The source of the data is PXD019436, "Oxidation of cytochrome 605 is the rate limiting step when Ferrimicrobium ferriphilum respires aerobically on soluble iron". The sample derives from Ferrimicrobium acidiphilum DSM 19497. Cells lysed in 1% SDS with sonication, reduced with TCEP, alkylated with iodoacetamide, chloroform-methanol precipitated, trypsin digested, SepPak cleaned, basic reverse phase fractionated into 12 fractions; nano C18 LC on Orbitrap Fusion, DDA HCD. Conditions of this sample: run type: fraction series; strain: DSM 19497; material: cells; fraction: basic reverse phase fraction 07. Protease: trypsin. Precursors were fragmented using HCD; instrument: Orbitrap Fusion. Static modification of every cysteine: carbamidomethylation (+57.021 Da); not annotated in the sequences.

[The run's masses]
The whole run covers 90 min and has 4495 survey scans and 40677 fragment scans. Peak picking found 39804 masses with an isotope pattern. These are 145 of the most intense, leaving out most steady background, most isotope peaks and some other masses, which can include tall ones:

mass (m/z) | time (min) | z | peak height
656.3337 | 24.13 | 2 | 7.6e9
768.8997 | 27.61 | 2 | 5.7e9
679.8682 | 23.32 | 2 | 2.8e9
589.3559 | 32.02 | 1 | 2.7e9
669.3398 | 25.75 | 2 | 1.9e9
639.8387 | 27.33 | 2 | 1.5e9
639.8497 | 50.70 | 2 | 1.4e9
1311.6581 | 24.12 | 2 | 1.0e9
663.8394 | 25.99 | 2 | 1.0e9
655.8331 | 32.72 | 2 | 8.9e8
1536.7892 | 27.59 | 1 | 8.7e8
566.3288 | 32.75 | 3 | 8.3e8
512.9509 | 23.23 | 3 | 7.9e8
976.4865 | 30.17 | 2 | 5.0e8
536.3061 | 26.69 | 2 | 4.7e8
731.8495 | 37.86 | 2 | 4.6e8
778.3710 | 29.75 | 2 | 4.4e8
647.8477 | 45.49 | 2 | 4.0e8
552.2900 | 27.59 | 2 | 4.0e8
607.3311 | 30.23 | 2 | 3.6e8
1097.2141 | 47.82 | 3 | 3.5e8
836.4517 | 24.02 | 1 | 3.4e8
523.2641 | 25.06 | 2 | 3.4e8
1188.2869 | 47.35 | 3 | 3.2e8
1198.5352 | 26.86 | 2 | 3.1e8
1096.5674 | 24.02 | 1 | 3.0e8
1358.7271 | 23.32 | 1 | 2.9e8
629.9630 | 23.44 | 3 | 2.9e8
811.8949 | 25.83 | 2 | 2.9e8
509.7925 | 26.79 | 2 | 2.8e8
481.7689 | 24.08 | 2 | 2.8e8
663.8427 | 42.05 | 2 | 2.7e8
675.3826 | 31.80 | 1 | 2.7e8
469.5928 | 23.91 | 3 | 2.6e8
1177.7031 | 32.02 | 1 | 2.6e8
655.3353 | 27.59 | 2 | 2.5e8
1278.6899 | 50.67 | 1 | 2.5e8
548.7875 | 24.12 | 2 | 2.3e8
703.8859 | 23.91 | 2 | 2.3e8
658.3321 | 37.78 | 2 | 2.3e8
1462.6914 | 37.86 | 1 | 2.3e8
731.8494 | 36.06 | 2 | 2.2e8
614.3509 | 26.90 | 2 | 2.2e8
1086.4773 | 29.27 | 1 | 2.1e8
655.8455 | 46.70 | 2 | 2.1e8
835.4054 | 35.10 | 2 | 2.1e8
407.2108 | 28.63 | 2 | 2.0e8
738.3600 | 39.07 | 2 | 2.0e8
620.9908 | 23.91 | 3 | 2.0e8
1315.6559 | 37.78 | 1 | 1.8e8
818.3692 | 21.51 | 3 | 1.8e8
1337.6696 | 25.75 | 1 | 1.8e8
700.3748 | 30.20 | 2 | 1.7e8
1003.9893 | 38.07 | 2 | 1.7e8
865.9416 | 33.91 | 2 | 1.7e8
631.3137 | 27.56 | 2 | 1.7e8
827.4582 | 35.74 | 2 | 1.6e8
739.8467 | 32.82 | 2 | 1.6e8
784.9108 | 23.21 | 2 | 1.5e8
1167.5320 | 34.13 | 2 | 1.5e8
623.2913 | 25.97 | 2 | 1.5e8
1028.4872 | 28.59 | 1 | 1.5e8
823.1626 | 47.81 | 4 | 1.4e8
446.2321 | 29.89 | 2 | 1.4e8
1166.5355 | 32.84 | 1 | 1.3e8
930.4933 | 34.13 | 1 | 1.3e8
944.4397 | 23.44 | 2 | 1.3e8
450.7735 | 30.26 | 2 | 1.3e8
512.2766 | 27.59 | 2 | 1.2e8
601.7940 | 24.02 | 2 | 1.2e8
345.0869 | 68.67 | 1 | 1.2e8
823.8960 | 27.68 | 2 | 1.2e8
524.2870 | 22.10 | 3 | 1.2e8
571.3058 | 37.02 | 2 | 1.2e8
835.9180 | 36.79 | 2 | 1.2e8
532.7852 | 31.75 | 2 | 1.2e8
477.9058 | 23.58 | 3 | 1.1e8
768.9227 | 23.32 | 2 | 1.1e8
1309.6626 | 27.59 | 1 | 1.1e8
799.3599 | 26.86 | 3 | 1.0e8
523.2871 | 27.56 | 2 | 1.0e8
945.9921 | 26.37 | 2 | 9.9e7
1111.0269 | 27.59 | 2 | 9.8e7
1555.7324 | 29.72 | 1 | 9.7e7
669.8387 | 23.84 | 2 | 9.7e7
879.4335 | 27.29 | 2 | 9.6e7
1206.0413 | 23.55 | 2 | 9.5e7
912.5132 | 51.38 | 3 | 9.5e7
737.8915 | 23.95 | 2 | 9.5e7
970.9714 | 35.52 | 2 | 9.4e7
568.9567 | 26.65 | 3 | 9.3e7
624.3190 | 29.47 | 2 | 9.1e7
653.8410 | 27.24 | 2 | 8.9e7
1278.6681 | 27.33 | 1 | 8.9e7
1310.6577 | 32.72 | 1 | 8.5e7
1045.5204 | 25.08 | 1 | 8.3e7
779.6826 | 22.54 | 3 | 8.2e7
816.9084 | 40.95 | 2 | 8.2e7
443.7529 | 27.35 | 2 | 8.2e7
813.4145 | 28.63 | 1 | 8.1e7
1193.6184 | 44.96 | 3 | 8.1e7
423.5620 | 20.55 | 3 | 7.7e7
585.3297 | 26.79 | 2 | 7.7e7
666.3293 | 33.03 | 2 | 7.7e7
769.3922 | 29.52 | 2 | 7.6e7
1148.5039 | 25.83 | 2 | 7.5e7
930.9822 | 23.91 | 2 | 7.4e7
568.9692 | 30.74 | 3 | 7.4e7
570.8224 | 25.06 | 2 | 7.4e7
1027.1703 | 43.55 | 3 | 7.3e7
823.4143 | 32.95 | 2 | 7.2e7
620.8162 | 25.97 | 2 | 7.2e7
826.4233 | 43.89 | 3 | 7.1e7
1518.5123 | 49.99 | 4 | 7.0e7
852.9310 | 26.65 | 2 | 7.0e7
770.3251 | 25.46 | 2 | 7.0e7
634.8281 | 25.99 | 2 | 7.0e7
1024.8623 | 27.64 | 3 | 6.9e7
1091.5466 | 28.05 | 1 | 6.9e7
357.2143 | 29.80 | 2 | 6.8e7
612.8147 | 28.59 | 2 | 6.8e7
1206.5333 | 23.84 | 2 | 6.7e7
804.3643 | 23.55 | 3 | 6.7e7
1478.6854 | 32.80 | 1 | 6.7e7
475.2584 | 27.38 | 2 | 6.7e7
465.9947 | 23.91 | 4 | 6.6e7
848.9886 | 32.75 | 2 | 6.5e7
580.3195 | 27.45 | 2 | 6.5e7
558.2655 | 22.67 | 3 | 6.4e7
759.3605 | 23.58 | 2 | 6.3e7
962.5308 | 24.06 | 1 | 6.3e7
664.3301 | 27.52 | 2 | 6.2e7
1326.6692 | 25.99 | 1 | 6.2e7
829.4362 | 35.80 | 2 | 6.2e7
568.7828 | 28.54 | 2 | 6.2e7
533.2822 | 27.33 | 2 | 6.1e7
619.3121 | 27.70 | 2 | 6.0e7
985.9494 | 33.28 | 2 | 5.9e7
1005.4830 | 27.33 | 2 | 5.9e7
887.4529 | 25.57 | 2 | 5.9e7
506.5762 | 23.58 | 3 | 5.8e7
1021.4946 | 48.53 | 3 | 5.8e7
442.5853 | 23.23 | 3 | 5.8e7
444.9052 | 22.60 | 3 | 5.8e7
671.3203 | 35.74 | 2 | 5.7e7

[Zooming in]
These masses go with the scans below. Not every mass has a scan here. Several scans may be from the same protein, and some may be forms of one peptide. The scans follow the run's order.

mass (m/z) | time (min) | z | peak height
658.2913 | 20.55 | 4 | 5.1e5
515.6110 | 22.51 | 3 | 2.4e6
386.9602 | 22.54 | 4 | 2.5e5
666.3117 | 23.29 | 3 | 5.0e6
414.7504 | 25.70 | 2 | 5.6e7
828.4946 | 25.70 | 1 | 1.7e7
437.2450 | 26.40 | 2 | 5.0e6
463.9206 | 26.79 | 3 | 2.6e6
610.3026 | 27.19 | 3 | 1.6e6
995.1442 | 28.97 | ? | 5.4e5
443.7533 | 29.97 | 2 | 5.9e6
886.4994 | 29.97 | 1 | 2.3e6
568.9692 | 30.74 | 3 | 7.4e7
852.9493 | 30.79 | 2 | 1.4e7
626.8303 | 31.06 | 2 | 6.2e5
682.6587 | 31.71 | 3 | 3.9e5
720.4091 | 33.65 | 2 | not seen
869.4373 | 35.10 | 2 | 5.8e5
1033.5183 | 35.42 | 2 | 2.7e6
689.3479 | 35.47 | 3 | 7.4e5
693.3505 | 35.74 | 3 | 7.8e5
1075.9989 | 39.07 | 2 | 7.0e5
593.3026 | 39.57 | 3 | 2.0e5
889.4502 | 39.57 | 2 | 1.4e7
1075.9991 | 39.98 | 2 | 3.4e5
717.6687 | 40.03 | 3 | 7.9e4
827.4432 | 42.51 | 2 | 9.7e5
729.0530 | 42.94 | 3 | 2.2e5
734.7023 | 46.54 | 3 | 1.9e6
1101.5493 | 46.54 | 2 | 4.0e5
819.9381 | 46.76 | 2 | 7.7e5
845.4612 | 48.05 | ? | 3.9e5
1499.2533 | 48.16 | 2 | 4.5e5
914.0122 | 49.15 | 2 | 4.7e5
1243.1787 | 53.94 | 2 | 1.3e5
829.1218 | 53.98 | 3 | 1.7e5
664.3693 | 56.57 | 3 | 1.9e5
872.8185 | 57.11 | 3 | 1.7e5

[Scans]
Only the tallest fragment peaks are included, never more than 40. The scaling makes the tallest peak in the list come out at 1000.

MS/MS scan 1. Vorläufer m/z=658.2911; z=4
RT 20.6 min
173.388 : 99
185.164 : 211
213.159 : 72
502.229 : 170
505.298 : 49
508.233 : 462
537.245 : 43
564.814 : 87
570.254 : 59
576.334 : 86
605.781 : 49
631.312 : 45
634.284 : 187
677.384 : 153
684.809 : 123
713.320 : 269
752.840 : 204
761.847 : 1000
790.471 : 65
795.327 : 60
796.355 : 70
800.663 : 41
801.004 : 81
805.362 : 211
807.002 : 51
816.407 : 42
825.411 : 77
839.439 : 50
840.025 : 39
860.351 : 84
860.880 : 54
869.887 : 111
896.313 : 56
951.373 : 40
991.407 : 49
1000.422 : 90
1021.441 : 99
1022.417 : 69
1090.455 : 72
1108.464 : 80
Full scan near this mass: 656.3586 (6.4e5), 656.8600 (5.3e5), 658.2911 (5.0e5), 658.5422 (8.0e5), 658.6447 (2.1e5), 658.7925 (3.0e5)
Possible peptides: no confident match

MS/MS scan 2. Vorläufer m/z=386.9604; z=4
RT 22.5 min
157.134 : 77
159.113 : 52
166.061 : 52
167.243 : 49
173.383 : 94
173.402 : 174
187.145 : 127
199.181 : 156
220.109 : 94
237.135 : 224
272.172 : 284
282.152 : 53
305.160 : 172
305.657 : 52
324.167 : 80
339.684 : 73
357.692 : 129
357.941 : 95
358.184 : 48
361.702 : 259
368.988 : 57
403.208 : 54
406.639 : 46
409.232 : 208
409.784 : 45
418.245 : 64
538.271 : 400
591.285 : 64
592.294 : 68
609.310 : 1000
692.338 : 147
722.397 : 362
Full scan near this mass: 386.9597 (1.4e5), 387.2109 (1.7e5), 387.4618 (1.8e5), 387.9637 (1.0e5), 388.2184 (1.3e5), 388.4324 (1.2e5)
Possible peptides:
  VHSVDATIIAEHPR (very strong)
Peak identities: y2+ (272.172), y3+ (409.232), y5++ (305.160), y6+ (722.397), y6++ (361.702), y7++ (418.245), b2+ (237.135), b3+ (324.167), b6-H2O+ (591.285), b7-H2O+ (692.338)

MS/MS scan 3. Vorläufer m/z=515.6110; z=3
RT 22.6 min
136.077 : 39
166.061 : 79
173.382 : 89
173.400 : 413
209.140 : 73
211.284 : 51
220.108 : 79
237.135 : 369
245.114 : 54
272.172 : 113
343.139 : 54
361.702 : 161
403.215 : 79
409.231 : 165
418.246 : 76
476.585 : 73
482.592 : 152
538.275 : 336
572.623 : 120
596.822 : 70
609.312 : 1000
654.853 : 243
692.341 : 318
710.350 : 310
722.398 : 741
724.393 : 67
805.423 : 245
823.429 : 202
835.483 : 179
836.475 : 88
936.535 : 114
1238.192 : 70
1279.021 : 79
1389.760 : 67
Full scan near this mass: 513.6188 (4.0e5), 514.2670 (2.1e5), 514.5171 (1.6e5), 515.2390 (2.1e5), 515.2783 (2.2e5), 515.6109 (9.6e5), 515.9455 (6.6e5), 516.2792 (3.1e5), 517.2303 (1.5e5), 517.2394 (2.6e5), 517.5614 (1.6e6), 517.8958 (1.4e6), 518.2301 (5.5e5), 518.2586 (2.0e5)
Same neutral mass as scan 2, at another charge and at about the same time. Shared peaks include scan 2's b2+, y2+, y3+, y6+, y6++ and y7++.
Possible peptides:
  VHSVDATIIAEHPR (very strong)
Peak identities: y2+ (272.172), y3+ (409.231), y4+ (538.275), y5+ (609.312), y6+ (722.398), y6++ (361.702), y7+ (835.483), y7++ (418.246), y8+ (936.535), y12++ (654.853), y13+++ (482.592), b2+ (237.135), b7+ (710.350), b8+ (823.429), b7-H2O+ (692.341), b8-H2O+ (805.423), b8-H2O++ (403.215), a2+ (209.140)

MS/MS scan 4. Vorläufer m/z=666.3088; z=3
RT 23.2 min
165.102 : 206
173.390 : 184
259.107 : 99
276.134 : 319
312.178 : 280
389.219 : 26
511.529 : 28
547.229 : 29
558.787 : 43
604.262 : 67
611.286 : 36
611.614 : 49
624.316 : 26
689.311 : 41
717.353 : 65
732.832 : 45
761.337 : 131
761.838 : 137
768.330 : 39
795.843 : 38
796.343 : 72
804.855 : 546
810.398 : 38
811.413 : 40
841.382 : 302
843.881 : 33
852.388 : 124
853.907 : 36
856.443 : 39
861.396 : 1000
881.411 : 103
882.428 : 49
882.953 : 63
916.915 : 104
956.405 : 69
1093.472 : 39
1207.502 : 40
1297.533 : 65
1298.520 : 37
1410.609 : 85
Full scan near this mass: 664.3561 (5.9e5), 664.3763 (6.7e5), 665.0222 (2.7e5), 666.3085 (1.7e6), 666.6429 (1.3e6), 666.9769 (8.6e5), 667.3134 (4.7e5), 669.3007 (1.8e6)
Possible peptides:
  FQLSGSGLNHDPSTEDHR (very strong)
Peak identities: y2+ (312.178), y7+ (841.382), y8+ (956.405), y9+ (1093.472), y10+ (1207.502), y10++ (604.262), y12++ (689.311), y13++ (732.832), y14++ (761.337), y15++ (804.855), y16++ (861.396), b2+ (276.134), b3+ (389.219), y15-H2O++ (795.843), y15-NH3++ (796.343), y16-H2O++ (852.388), y17-NH3++ (916.915), b2-NH3+ (259.107), y14++ 13C (761.838)

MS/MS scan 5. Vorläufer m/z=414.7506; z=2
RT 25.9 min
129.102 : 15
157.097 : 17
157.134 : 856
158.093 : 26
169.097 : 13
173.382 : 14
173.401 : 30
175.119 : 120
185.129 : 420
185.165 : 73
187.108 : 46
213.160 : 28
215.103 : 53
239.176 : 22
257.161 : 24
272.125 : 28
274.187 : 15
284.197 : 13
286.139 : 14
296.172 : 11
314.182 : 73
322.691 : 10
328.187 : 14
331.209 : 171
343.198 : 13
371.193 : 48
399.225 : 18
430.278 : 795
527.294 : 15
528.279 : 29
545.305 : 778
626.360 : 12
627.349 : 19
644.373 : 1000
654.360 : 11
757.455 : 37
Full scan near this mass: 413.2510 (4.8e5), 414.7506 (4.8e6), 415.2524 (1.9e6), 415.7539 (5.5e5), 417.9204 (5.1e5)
Possible peptides:
  ALVDVGVR (very strong)
Peak identities: y1+ (175.119), y2+ (274.187), y3+ (331.209), y4+ (430.278), y5+ (545.305), y6+ (644.373), y6++ (322.691), y7+ (757.455), b2+ (185.129), b3+ (284.197), b4+ (399.225), y1-NH3+ (158.093), y2-NH3+ (257.161), y3-NH3+ (314.182), y5-H2O+ (527.294), y5-NH3+ (528.279), y6-H2O+ (626.360), y6-NH3+ (627.349), a2+ (157.134), internal VG-CO (129.102), internal VG (157.097), internal LV-CO (185.165), internal VD-CO (187.108), internal LV (213.160), internal VD (215.103), internal DVG (272.125), internal LVD (328.187), internal VDVG (371.193)

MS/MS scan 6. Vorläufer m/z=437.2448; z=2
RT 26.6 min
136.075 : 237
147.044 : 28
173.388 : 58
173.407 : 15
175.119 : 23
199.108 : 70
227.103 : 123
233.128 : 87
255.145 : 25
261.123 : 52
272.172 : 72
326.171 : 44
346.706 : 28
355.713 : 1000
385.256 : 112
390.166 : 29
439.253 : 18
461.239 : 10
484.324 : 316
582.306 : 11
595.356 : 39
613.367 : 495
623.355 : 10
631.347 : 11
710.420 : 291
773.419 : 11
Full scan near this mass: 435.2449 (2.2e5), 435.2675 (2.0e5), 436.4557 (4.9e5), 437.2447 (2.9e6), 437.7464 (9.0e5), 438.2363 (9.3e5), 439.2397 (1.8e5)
Possible peptides:
  YPEVLPR (very strong)
Peak identities: y1+ (175.119), y2+ (272.172), y3+ (385.256), y4+ (484.324), y5+ (613.367), y6+ (710.420), y6++ (355.713), b2+ (261.123), b3+ (390.166), y2-NH3+ (255.145), y5-H2O+ (595.356), y6-H2O++ (346.706), a2+ (233.128), internal PE-CO (199.108), internal PE (227.103), internal PEV (326.171), internal PEVL (439.253), immonium Y (136.075)

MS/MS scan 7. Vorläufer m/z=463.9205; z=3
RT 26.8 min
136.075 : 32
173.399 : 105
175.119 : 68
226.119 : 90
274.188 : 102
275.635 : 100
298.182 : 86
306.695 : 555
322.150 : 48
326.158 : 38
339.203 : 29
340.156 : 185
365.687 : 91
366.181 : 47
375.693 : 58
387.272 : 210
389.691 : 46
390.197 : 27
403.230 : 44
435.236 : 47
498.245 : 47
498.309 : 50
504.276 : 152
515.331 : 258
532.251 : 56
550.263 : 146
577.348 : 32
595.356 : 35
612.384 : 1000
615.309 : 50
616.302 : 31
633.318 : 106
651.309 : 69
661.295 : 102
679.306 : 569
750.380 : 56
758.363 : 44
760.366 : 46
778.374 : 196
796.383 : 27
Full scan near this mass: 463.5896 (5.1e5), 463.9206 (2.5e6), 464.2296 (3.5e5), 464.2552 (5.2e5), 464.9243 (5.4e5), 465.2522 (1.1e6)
Possible peptides:
  PSHLDEVPQIVR (very strong)
Peak identities: y1+ (175.119), y2+ (274.188), y3+ (387.272), y4+ (515.331), y5+ (612.384), y5++ (306.695), b3+ (322.150), b4+ (435.236), b5+ (550.263), b5++ (275.635), b6+ (679.306), b6++ (340.156), b7+ (778.374), b7++ (389.691), y4-NH3+ (498.309), y5-NH3+ (595.356), y5-NH3++ (298.182), b5-H2O+ (532.251), b6-H2O+ (661.295), b7-H2O+ (760.366), a6+ (651.309), a7+ (750.380), internal PQ (226.119), internal PQI (339.203)

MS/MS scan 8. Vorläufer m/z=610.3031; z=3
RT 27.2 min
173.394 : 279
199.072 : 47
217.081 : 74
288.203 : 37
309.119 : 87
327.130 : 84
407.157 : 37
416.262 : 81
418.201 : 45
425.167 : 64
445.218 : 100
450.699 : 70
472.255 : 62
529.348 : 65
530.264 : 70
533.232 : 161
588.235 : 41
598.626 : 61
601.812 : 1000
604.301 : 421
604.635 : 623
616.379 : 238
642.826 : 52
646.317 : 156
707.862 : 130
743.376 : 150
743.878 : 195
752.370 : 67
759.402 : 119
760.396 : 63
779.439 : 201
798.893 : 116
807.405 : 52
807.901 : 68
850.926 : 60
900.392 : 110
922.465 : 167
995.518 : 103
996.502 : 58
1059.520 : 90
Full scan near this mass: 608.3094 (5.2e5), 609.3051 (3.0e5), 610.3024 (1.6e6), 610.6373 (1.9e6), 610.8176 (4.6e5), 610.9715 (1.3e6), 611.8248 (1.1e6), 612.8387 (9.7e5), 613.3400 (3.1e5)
Possible peptides:
  QSQANQLHYLIN[+0.9840]NER (strong)
  QSQANQLHYLINN[+0.9840]ER (very weak)
Peak identities under the best match: y3+ (418.201), y4+ (533.232), y5+ (646.317), y6+ (759.402), y7+ (922.465), y8+ (1059.520), y8++ (530.264), y11++ (707.862), y12++ (743.376), y13++ (807.405), y14++ (850.926), y13-NH3++ (798.893), b2-NH3+ (199.072), b3-NH3+ (327.130), b7-H2O+ (752.370), b8-H2O++ (445.218), parent-H2O+++ (604.301), parent-NH3+++ (604.635), y12++ 13C (743.878), y13++ 13C (807.901)

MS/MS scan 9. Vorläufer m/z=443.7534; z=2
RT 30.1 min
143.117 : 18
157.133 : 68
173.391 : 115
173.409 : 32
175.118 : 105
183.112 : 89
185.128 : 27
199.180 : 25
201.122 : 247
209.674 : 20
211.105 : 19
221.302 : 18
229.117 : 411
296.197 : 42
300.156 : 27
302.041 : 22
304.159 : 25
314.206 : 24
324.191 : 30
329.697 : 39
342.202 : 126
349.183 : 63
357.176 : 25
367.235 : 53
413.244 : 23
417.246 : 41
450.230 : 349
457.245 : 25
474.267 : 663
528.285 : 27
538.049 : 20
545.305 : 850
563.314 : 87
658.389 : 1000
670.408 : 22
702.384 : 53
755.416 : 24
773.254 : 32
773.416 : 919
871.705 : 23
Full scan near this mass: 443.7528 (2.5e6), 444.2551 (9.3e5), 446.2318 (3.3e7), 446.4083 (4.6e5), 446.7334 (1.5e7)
Possible peptides:
  IDLAGLER (very strong)
Peak identities: y1+ (175.118), y2+ (304.159), y3+ (417.246), y4+ (474.267), y5+ (545.305), y6+ (658.389), y6++ (329.697), y7+ (773.416), b2+ (229.117), b3+ (342.202), b4+ (413.244), y4-NH3+ (457.245), b2-H2O+ (211.105), b3-H2O+ (324.191), a2+ (201.122), a3+ (314.206), internal LA-CO (157.133), internal LA (185.128), internal DLA (300.156), internal DLAG (357.176)

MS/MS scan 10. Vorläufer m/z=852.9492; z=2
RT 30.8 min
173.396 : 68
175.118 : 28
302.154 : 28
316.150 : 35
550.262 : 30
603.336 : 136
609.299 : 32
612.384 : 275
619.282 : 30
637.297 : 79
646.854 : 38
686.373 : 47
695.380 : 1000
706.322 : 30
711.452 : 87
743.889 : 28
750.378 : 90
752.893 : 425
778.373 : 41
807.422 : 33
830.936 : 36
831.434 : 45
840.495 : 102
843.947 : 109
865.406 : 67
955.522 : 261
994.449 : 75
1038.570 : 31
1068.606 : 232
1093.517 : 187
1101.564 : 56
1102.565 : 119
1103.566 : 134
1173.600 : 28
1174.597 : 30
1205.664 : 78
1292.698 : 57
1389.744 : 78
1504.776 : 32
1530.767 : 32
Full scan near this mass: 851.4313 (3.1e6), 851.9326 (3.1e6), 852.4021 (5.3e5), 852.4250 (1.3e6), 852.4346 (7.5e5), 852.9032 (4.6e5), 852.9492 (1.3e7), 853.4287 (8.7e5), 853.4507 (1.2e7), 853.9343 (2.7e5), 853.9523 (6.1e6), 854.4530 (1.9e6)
Against scan 7, the neutral mass is about 315.14 Da heavier. The peaks in common include that scan's y1+ and y5+. Moved by the same mass: scan 7's b3+ to 637.297 (b6+ here), b4+ to 750.378 (b7+ here), b5+ to 865.406 (b8+ here), b6+ to 994.449 (b9+ here), b7+ to 1093.517 (b10+ here).
Possible peptides:
  TVDPSHLDEVPQIVR (very strong)
Peak identities: y1+ (175.118), y5+ (612.384), y6+ (711.452), y7+ (840.495), y8+ (955.522), y9+ (1068.606), y10+ (1205.664), y10++ (603.336), y11+ (1292.698), y11++ (646.854), y12+ (1389.744), y12++ (695.380), y13+ (1504.776), y13++ (752.893), b3+ (316.150), b6+ (637.297), b7+ (750.378), b8+ (865.406), b9+ (994.449), b10+ (1093.517), y12-H2O++ (686.373), y13-H2O++ (743.889), b6-H2O+ (619.282), a6+ (609.299), parent-H2O++ (843.947), internal PSHLD (550.262)

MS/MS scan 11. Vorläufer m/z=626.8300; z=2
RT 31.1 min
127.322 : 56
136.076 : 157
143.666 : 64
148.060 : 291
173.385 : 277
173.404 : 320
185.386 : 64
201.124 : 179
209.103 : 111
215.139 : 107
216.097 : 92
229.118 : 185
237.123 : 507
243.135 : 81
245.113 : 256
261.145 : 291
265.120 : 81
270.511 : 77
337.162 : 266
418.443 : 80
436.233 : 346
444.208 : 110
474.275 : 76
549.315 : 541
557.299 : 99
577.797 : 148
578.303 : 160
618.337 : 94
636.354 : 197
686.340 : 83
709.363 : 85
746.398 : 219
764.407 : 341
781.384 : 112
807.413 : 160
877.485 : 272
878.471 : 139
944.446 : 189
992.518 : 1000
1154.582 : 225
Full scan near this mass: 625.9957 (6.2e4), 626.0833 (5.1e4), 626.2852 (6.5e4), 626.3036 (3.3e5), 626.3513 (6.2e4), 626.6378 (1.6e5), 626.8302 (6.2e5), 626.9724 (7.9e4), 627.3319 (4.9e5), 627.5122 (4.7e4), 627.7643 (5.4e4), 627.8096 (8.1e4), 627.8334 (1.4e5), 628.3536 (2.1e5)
Possible peptides:
  AHQVLSQLDLE (very strong)
Peak identities: y1+ (148.060), y2+ (261.145), b2+ (209.103), b3+ (337.162), b4+ (436.233), b5+ (549.315), b6+ (636.354), b7+ (764.407), b8+ (877.485), b9+ (992.518), y2-H2O+ (243.135), y6-H2O+ (686.340), b6-H2O+ (618.337), b7-H2O+ (746.398), internal LS (201.124), internal SQ (216.097), internal LD (229.118), internal SQLD (444.208)

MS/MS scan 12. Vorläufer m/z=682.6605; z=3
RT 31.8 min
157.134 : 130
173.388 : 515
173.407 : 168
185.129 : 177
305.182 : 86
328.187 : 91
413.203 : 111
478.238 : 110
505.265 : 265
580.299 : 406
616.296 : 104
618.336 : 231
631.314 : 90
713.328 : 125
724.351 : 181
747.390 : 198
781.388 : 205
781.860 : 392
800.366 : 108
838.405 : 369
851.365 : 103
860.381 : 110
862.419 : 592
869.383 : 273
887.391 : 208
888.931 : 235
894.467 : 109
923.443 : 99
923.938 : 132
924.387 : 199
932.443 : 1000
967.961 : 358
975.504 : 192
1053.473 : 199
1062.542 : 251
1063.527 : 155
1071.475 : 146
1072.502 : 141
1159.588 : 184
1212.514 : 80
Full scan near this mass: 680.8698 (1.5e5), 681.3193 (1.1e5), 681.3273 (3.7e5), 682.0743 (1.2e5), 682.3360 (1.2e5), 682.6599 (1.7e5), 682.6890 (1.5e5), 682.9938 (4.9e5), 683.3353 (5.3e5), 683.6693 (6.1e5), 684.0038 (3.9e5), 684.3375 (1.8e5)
Possible peptides:
  LEHFDASSPSLDEIAQ[+0.9840]ASK (strong)
Peak identities: y3+ (305.182), y5+ (505.265), y7+ (747.390), y8+ (862.419), y9+ (975.504), y10+ (1062.542), y11+ (1159.588), y11++ (580.299), b6+ (713.328), b7+ (800.366), b8+ (887.391), b10+ (1071.475), b8-H2O+ (869.383), b10-H2O+ (1053.473), internal PSLD (413.203)

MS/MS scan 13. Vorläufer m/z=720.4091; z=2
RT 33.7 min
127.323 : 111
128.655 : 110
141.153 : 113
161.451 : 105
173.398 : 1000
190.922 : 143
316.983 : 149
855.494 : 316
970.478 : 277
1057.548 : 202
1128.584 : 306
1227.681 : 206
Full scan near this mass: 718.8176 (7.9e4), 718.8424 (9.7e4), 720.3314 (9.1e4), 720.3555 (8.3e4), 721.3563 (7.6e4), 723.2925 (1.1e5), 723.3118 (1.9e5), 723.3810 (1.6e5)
Possible peptides:
  LVVASDPIVLEER (strong)
Peak identities: y7+ (855.494), y9+ (1057.548), y10+ (1128.584), y11+ (1227.681)

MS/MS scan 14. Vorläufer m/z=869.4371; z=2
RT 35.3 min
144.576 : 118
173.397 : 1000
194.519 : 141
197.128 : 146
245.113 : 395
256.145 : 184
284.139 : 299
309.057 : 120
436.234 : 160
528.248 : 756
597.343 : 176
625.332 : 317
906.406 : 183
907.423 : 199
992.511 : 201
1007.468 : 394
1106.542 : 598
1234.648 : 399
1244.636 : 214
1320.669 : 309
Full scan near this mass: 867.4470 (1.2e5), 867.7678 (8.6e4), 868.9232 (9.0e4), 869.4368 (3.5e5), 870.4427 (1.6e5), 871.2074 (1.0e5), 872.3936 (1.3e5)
Possible peptides:
  AHQVLSQLDLEIEEN (weak)
Peak identities: b4+ (436.234), b9+ (992.511), b11+ (1234.648)

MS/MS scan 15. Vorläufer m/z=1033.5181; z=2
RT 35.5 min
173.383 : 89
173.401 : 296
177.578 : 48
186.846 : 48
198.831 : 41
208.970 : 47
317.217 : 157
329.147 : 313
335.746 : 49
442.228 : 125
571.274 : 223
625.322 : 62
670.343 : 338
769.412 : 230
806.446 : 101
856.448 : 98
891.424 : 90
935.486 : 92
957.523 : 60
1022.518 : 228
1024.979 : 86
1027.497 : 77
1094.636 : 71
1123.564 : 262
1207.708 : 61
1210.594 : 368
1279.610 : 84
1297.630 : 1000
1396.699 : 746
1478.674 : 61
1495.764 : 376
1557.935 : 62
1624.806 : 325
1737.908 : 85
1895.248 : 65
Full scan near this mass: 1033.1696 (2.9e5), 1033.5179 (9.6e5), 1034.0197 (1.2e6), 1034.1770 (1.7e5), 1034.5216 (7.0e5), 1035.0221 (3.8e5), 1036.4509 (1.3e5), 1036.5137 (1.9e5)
Possible peptides:
  AEQIEVVSSTSQ[+0.9840]FNDIGIK (strong)
Peak identities: y3+ (317.217), y7+ (806.446), y8+ (935.486), y9+ (1022.518), y10+ (1123.564), y11+ (1210.594), y12+ (1297.630), y13+ (1396.699), y14+ (1495.764), y15+ (1624.806), y16+ (1737.908), b3+ (329.147), b4+ (442.228), b5+ (571.274), b6+ (670.343), b7+ (769.412), b8+ (856.448), y12-H2O+ (1279.610), b10-NH3+ (1027.497)

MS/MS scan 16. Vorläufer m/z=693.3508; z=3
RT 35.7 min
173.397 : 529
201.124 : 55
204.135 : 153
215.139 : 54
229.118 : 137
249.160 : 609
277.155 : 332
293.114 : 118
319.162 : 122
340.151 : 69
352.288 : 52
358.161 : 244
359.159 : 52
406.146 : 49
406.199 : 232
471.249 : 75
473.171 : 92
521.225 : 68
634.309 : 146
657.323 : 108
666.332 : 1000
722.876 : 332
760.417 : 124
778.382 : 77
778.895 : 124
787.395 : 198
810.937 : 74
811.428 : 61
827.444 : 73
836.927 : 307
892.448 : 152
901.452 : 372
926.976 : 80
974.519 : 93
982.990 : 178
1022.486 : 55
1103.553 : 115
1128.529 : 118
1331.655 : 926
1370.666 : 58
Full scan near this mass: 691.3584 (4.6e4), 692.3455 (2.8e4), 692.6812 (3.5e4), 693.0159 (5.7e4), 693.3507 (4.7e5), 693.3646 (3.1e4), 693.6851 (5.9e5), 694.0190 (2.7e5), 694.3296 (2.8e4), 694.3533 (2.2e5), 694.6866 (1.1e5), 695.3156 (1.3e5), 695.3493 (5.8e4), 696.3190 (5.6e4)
Possible peptides:
  IYEVEIPMEDVAEIKN[+0.9840]GK (very strong)
Peak identities: y2+ (204.135), y3+ (319.162), y7+ (760.417), y9+ (974.519), y10+ (1103.553), y12+ (1331.655), y12++ (666.332), y13++ (722.876), y14++ (787.395), y15++ (836.927), y16++ (901.452), y17++ (982.990), b2+ (277.155), b3+ (406.199), b5+ (634.309), y12-H2O++ (657.323), y14-H2O++ (778.382), y16-H2O++ (892.448), a2+ (249.160), internal EV-CO (201.124), internal EV (229.118), internal YE (293.114), internal EVE-H2O (340.151), internal EVE (358.161), internal EVEI (471.249), internal PMED (473.171), internal YEVE (521.225)

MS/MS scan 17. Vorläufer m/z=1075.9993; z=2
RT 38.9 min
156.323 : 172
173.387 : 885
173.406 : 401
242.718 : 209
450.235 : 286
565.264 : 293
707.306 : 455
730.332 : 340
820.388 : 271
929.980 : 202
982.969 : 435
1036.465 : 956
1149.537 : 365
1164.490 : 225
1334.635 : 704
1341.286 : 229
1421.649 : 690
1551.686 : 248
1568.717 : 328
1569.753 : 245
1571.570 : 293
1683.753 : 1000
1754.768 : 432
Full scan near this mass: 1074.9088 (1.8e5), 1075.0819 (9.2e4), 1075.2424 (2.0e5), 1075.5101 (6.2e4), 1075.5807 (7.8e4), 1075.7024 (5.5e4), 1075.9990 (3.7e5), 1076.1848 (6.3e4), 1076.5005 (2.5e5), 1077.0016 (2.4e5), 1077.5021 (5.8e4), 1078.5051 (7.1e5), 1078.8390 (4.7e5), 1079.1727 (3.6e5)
Possible peptides:
  EGPLADFSGQISEINADQ[+0.9840]MK (weak)
  EGPLADFSGQISEIN[+0.9840]ADQMK (very weak)
Peak identities under the best match: y6+ (707.306), y7+ (820.388), y9+ (1036.465), y10+ (1149.537), y12+ (1334.635), y13+ (1421.649), y14+ (1568.717), y15+ (1683.753), y16+ (1754.768), y18++ (982.969), b7+ (730.332), y14-NH3+ (1551.686), b5-H2O+ (450.235), b6-H2O+ (565.264)

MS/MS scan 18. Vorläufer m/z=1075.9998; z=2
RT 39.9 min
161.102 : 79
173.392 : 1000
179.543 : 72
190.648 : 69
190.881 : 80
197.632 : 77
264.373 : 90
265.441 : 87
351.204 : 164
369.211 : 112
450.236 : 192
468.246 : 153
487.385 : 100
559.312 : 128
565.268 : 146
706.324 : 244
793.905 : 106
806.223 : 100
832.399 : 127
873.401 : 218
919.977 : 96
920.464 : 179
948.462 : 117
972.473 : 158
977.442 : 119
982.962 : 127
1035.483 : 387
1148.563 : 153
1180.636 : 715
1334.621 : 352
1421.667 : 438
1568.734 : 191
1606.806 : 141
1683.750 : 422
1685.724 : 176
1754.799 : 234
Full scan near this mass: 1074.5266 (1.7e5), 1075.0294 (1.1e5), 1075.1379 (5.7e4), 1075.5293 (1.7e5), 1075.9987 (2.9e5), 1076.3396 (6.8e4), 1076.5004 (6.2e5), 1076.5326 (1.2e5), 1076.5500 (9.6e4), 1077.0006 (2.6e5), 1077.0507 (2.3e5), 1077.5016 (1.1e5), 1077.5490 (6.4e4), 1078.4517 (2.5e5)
Possible peptides:
  EGPLADFSGQ[+0.9840]ISEINADQMK (strong)
Peak identities: y6+ (706.324), y8+ (948.462), y9+ (1035.483), y10+ (1148.563), y12+ (1334.621), y13+ (1421.667), y14+ (1568.734), y15+ (1683.750), y16+ (1754.799), y18++ (982.962), b5+ (468.246), b5-H2O+ (450.236), b6-H2O+ (565.268)

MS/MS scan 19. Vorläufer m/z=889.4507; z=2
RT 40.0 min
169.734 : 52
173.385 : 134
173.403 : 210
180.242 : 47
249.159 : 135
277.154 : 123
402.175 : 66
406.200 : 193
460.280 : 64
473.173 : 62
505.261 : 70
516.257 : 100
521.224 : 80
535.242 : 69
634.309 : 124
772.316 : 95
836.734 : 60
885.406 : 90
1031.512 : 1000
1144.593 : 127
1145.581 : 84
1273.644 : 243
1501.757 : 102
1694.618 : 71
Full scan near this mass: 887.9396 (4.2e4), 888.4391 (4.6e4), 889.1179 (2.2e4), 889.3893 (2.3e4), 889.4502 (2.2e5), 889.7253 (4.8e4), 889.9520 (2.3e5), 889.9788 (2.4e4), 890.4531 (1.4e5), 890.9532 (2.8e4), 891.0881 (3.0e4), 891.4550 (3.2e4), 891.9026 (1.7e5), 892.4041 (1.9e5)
Against scan 16, the neutral mass is about 300.14 Da lighter. The peaks in common include scan 16's b2+, b3+ and b5+. Shifted by that mass, divided by the ion's charge: that scan's y7+ to 460.280 (y4+ here), y12+ to 1031.512 (y9+ here), y12++ to 516.257 (y9++ here).
Possible peptides:
  IYEVEIPMEDVAEIK (strong)
Peak identities: y4+ (460.280), y9+ (1031.512), y9++ (516.257), y10+ (1144.593), y11+ (1273.644), y13+ (1501.757), b2+ (277.154), b3+ (406.200), b4+ (505.261), b5+ (634.309), a2+ (249.159), internal PMED (473.173), internal YEVE (521.224)

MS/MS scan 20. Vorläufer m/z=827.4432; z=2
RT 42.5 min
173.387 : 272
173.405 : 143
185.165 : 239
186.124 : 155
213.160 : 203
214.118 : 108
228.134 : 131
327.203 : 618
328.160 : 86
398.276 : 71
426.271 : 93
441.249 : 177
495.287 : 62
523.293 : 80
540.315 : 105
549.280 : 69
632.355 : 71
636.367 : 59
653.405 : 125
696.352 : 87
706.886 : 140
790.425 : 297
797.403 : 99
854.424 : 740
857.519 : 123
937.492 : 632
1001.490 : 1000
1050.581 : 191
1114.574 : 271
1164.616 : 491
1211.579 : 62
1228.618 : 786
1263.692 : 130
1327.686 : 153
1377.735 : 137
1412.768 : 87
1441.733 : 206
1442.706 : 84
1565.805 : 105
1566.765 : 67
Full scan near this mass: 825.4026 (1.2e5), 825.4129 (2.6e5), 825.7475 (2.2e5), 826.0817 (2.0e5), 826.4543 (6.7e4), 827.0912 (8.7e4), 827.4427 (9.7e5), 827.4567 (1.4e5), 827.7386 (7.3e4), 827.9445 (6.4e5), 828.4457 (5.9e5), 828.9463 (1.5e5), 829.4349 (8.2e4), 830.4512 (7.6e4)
Possible peptides:
  VINVNLFGTFNM[+15.9949]LR (very strong)
Peak identities: y4+ (549.280), y5+ (696.352), y6+ (797.403), y7+ (854.424), y8+ (1001.490), y9+ (1114.574), y10+ (1228.618), y11+ (1327.686), y12+ (1441.733), b2+ (213.160), b3+ (327.203), b4+ (426.271), b5+ (540.315), b6+ (653.405), y5-CH4SO+ (632.355), y7-CH4SO+ (790.425), y8-CH4SO+ (937.492), y9-CH4SO+ (1050.581), y10-CH4SO+ (1164.616), y11-CH4SO+ (1263.692), y12-CH4SO+ (1377.735), b5-NH3+ (523.293), b6-NH3+ (636.367), a2+ (185.165), a4+ (398.276), internal NV-CO (186.124), internal NV (214.118), internal IN (228.134), internal NVN (328.160), internal INVN (441.249)

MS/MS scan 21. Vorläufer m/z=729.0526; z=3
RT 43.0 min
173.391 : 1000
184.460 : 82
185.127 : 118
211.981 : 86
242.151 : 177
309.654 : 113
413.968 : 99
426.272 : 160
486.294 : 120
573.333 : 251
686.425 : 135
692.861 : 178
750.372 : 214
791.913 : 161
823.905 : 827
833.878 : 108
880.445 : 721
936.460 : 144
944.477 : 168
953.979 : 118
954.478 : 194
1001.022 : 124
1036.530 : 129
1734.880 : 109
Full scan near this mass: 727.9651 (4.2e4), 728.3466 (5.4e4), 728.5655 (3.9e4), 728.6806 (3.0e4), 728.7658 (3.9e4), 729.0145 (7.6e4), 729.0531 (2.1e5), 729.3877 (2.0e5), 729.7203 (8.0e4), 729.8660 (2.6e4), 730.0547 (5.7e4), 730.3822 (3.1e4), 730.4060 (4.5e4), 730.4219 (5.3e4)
Possible peptides:
  LALQIFDALVSM[+15.9949]HGLNAEAR (strong)
Peak identities: y13++ (692.861), y14++ (750.372), y15++ (823.905), y16++ (880.445), y17++ (944.477), y18++ (1001.022), y19++ (1036.530), b2+ (185.127), b4+ (426.272), b6+ (686.425), internal LQ (242.151)

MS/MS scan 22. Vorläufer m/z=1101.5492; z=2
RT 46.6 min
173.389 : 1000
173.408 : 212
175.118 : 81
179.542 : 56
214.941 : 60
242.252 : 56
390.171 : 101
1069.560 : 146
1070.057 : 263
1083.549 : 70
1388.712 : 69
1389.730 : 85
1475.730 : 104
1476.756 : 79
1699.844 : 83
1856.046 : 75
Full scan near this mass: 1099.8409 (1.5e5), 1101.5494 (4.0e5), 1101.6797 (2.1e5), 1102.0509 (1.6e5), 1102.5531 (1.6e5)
Possible peptides:
  M[+15.9949]ELLSHSFYLFINSLTDR (strong)
Peak identities: y1+ (175.118), y11+ (1388.712), y12+ (1475.730), y14+ (1699.844), b3+ (390.171)

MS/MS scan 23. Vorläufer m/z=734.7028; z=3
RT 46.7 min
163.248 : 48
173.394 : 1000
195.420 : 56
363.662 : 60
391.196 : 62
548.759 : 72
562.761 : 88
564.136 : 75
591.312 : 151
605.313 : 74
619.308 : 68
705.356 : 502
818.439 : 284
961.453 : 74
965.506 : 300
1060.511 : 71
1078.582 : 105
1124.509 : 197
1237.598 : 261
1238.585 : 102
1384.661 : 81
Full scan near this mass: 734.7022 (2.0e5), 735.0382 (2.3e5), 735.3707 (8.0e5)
Possible peptides:
  M[+15.9949]ELLSHSFYLFINSLTDR (strong)
Peak identities: y3+ (391.196), y5+ (591.312), y6+ (705.356), y7+ (818.439), y8+ (965.506), y9+ (1078.582), b8+ (961.453), b9+ (1124.509), b9++ (562.761), b10+ (1237.598), b10++ (619.308), b11+ (1384.661), b9-CH4SO+ (1060.511)

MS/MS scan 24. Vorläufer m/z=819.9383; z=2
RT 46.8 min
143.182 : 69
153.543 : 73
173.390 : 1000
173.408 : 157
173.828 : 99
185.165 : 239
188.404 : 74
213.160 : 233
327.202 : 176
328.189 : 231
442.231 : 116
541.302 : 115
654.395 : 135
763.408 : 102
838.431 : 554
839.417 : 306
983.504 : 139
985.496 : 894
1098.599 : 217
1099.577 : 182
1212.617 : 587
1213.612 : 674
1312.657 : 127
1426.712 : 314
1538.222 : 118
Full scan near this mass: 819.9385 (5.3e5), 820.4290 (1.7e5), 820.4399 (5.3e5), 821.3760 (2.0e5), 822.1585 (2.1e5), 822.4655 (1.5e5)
Relative to scan 20, this peptide measures about 15.01 Da lighter. The peaks in common include scan 20's b2+ and b3+. Shifted by that mass: that scan's y10+ to 1213.612, y11+ to 1312.657, y12+ to 1426.712.
Possible peptides:
  VINVN[+0.9840]LFGTFNMLR (moderate)
  VIN[+0.9840]VNLFGTFNMLR (very weak)
Peak identities under the best match: y7+ (838.431), y8+ (985.496), y10+ (1213.612), y11+ (1312.657), y12+ (1426.712), b2+ (213.160), b3+ (327.202), b5+ (541.302), b6+ (654.395), a2+ (185.165), internal VN[+0.9840]L (328.189), internal INVN[+0.9840] (442.231)

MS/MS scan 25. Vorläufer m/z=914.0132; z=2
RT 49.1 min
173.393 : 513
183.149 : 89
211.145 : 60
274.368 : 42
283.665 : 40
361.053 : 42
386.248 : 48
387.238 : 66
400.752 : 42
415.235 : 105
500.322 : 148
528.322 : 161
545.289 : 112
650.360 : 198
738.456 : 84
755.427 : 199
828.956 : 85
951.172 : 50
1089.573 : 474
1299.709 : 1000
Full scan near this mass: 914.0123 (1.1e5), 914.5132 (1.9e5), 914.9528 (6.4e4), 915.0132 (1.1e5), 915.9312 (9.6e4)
Possible peptides:
  LGFPIPLPGDAFQVLSR (strong)
Peak identities: y10+ (1089.573), y10++ (545.289), y12+ (1299.709), y12++ (650.360), y14++ (755.427), y15++ (828.956), b4+ (415.235), b5+ (528.322), b7+ (738.456), a4+ (387.238), a5+ (500.322), internal PI-CO (183.149), internal PI (211.145)

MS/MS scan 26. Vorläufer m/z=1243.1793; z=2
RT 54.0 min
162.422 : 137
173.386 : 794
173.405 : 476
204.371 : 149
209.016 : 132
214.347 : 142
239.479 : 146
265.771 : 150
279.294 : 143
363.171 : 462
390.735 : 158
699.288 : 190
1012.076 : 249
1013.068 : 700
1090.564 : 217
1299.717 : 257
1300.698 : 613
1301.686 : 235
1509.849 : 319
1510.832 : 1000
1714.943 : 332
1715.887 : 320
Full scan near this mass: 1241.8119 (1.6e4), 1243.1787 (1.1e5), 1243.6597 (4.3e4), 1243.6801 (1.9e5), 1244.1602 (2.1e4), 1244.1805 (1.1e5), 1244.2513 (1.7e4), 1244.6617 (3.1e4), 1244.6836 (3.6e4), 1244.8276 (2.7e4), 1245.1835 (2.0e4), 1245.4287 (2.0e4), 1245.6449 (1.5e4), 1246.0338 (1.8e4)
Possible peptides:
  YQAVPVLGFPIPLPGDAFQ[+0.9840]VLSR (weak)
Peak identities: y10+ (1090.564), y12+ (1300.698), y14+ (1510.832), y16+ (1714.943), b3+ (363.171)

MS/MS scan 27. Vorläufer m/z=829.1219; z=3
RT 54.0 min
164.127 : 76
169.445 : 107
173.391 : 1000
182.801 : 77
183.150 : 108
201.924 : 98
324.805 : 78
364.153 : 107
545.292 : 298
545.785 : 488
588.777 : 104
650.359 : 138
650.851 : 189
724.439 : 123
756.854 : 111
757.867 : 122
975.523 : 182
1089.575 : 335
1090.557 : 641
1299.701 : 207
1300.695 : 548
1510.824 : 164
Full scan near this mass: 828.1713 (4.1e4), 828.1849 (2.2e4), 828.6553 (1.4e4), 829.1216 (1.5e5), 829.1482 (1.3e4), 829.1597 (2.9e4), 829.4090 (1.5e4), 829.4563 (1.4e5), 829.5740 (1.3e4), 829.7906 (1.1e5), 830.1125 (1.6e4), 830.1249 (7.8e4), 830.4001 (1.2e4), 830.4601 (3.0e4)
Possible peptides:
  YQAVPVLGFPIPLPGDAFQ[+0.9840]VLSR (weak)
Peak identities: y10+ (1090.557), y10++ (545.785), y12+ (1300.695), y12++ (650.851), y14+ (1510.824), b9+ (975.523)

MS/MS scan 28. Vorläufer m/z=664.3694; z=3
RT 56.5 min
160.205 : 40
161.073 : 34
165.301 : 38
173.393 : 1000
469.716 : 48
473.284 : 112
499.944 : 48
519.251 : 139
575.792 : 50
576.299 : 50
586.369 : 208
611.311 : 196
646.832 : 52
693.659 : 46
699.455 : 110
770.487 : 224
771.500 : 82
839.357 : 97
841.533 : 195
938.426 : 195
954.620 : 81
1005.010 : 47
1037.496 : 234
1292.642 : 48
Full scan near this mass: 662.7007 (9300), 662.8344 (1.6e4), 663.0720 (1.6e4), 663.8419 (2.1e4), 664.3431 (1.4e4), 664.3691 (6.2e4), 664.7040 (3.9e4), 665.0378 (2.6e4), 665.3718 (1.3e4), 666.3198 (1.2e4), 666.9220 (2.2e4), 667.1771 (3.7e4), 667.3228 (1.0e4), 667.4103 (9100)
Possible peptides: no peptide assigned

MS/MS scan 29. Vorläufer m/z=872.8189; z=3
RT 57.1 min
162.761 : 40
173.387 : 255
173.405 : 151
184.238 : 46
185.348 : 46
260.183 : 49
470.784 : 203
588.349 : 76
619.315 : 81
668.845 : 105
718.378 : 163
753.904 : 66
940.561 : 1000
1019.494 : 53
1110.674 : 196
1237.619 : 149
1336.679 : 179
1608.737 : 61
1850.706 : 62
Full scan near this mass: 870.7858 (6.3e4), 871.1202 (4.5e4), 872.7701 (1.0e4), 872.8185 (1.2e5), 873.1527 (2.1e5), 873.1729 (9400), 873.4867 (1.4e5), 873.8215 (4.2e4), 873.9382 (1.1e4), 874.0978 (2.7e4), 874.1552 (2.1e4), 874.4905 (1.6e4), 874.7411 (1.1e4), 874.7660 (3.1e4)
Possible peptides:
  VASGALEYLDFAVVAGIPAALATLQR (weak)
Peak identities: y5+ (588.349), y9+ (940.561), y9++ (470.784), y11+ (1110.674), b10+ (1019.494), b12+ (1237.619), b13+ (1336.679)

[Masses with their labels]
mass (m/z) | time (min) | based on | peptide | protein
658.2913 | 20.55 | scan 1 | not assigned | -
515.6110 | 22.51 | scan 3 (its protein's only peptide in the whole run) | VHSVDATIIAEHPR | ispDF (rests on one peptide)
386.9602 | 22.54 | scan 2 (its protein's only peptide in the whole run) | VHSVDATIIAEHPR | ispDF (rests on one peptide)
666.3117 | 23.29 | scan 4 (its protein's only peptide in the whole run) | FQLSGSGLNHDPSTEDHR | tagH (rests on one peptide)
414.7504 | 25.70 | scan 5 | ALVDVGVR | fabG1
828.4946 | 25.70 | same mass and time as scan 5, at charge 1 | ALVDVGVR | fabG1
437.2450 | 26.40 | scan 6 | YPEVLPR | mscM
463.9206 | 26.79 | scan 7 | PSHLDEVPQIVR | hpf
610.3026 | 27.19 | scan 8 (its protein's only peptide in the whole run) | QSQANQLHYLIN[+0.9840]NER (site uncertain) | Cysteine-rich secretory protein family protein (A0A0D8FV72) (rests on one peptide)
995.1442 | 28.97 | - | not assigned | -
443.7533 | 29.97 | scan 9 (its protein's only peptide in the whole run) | IDLAGLER | Helix-turn-helix domain protein (A0A0D8FUR1) (rests on one peptide)
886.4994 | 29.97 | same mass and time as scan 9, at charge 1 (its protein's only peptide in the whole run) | IDLAGLER | Helix-turn-helix domain protein (A0A0D8FUR1) (rests on one peptide)
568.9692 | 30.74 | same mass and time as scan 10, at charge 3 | TVDPSHLDEVPQIVR | hpf
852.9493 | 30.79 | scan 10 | TVDPSHLDEVPQIVR | hpf
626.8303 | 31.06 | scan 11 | AHQVLSQLDLE | 50S ribosomal protein L29 (A0A0D8FRI3)
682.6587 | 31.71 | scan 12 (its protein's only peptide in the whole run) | LEHFDASSPSLDEIAQ[+0.9840]ASK | rimP (rests on one peptide)
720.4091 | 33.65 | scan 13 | LVVASDPIVLEER | DNA-directed DNA polymerase (A0A0D8FV29)
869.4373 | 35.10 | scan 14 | AHQVLSQLDLEIEEN (uncertain) | 50S ribosomal protein L29 (A0A0D8FRI3), if the peptide is right
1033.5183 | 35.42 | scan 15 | AEQIEVVSSTSQ[+0.9840]FNDIGIK | mmpL8
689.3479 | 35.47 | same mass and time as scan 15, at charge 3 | AEQIEVVSSTSQ[+0.9840]FNDIGIK | mmpL8
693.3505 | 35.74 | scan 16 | IYEVEIPMEDVAEIKN[+0.9840]GK | nusG
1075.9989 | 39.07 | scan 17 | EGPLADFSGQISEINADQ[+0.9840]MK (site uncertain) | nusG
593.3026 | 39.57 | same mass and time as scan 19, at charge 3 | IYEVEIPMEDVAEIK | nusG
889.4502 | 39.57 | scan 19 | IYEVEIPMEDVAEIK | nusG
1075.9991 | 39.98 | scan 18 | EGPLADFSGQ[+0.9840]ISEINADQMK | nusG
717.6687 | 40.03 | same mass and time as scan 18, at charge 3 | EGPLADFSGQ[+0.9840]ISEINADQMK | nusG
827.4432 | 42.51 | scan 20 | VINVNLFGTFNM[+15.9949]LR | fabG1
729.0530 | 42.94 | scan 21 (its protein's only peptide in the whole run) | LALQIFDALVSM[+15.9949]HGLNAEAR | gppA (rests on one peptide)
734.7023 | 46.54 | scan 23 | M[+15.9949]ELLSHSFYLFINSLTDR | hpf
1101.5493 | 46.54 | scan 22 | M[+15.9949]ELLSHSFYLFINSLTDR | hpf
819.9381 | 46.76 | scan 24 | VINVN[+0.9840]LFGTFNMLR (site uncertain) | fabG1
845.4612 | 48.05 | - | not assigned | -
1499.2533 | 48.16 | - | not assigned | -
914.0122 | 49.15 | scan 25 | LGFPIPLPGDAFQVLSR | Uncharacterized protein (A0A0D8FU33)
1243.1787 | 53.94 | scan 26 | YQAVPVLGFPIPLPGDAFQ[+0.9840]VLSR (uncertain) | Uncharacterized protein (A0A0D8FU33), if the peptide is right
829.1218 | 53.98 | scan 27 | YQAVPVLGFPIPLPGDAFQ[+0.9840]VLSR (uncertain) | Uncharacterized protein (A0A0D8FU33), if the peptide is right
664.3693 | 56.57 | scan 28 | not assigned | -
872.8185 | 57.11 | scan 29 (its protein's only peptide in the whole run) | VASGALEYLDFAVVAGIPAALATLQR (uncertain) | rlmB, if the peptide is right (rests on one peptide)

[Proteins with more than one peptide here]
- Scans 5, 20 and 24: 2 peptides of 3-oxoacyl-[acyl-carrier-protein] reductase FabG (fabG1, A0A0D8FXX1). These scans cover residues 24-31 and 110-123 of its 254 residues.
- Scans 7, 10, 22 and 23: 3 peptides of Ribosome hibernation promoting factor (hpf, A0A0D8FUW9). These scans cover residues 110-124 and 142-159 of its 183 residues.
- Scans 16, 17, 18 and 19: 3 peptides of Transcription termination/antitermination protein NusG (nusG, A0A0D8FWQ0). These scans cover residues 112-129 and 214-233 of its 257 residues.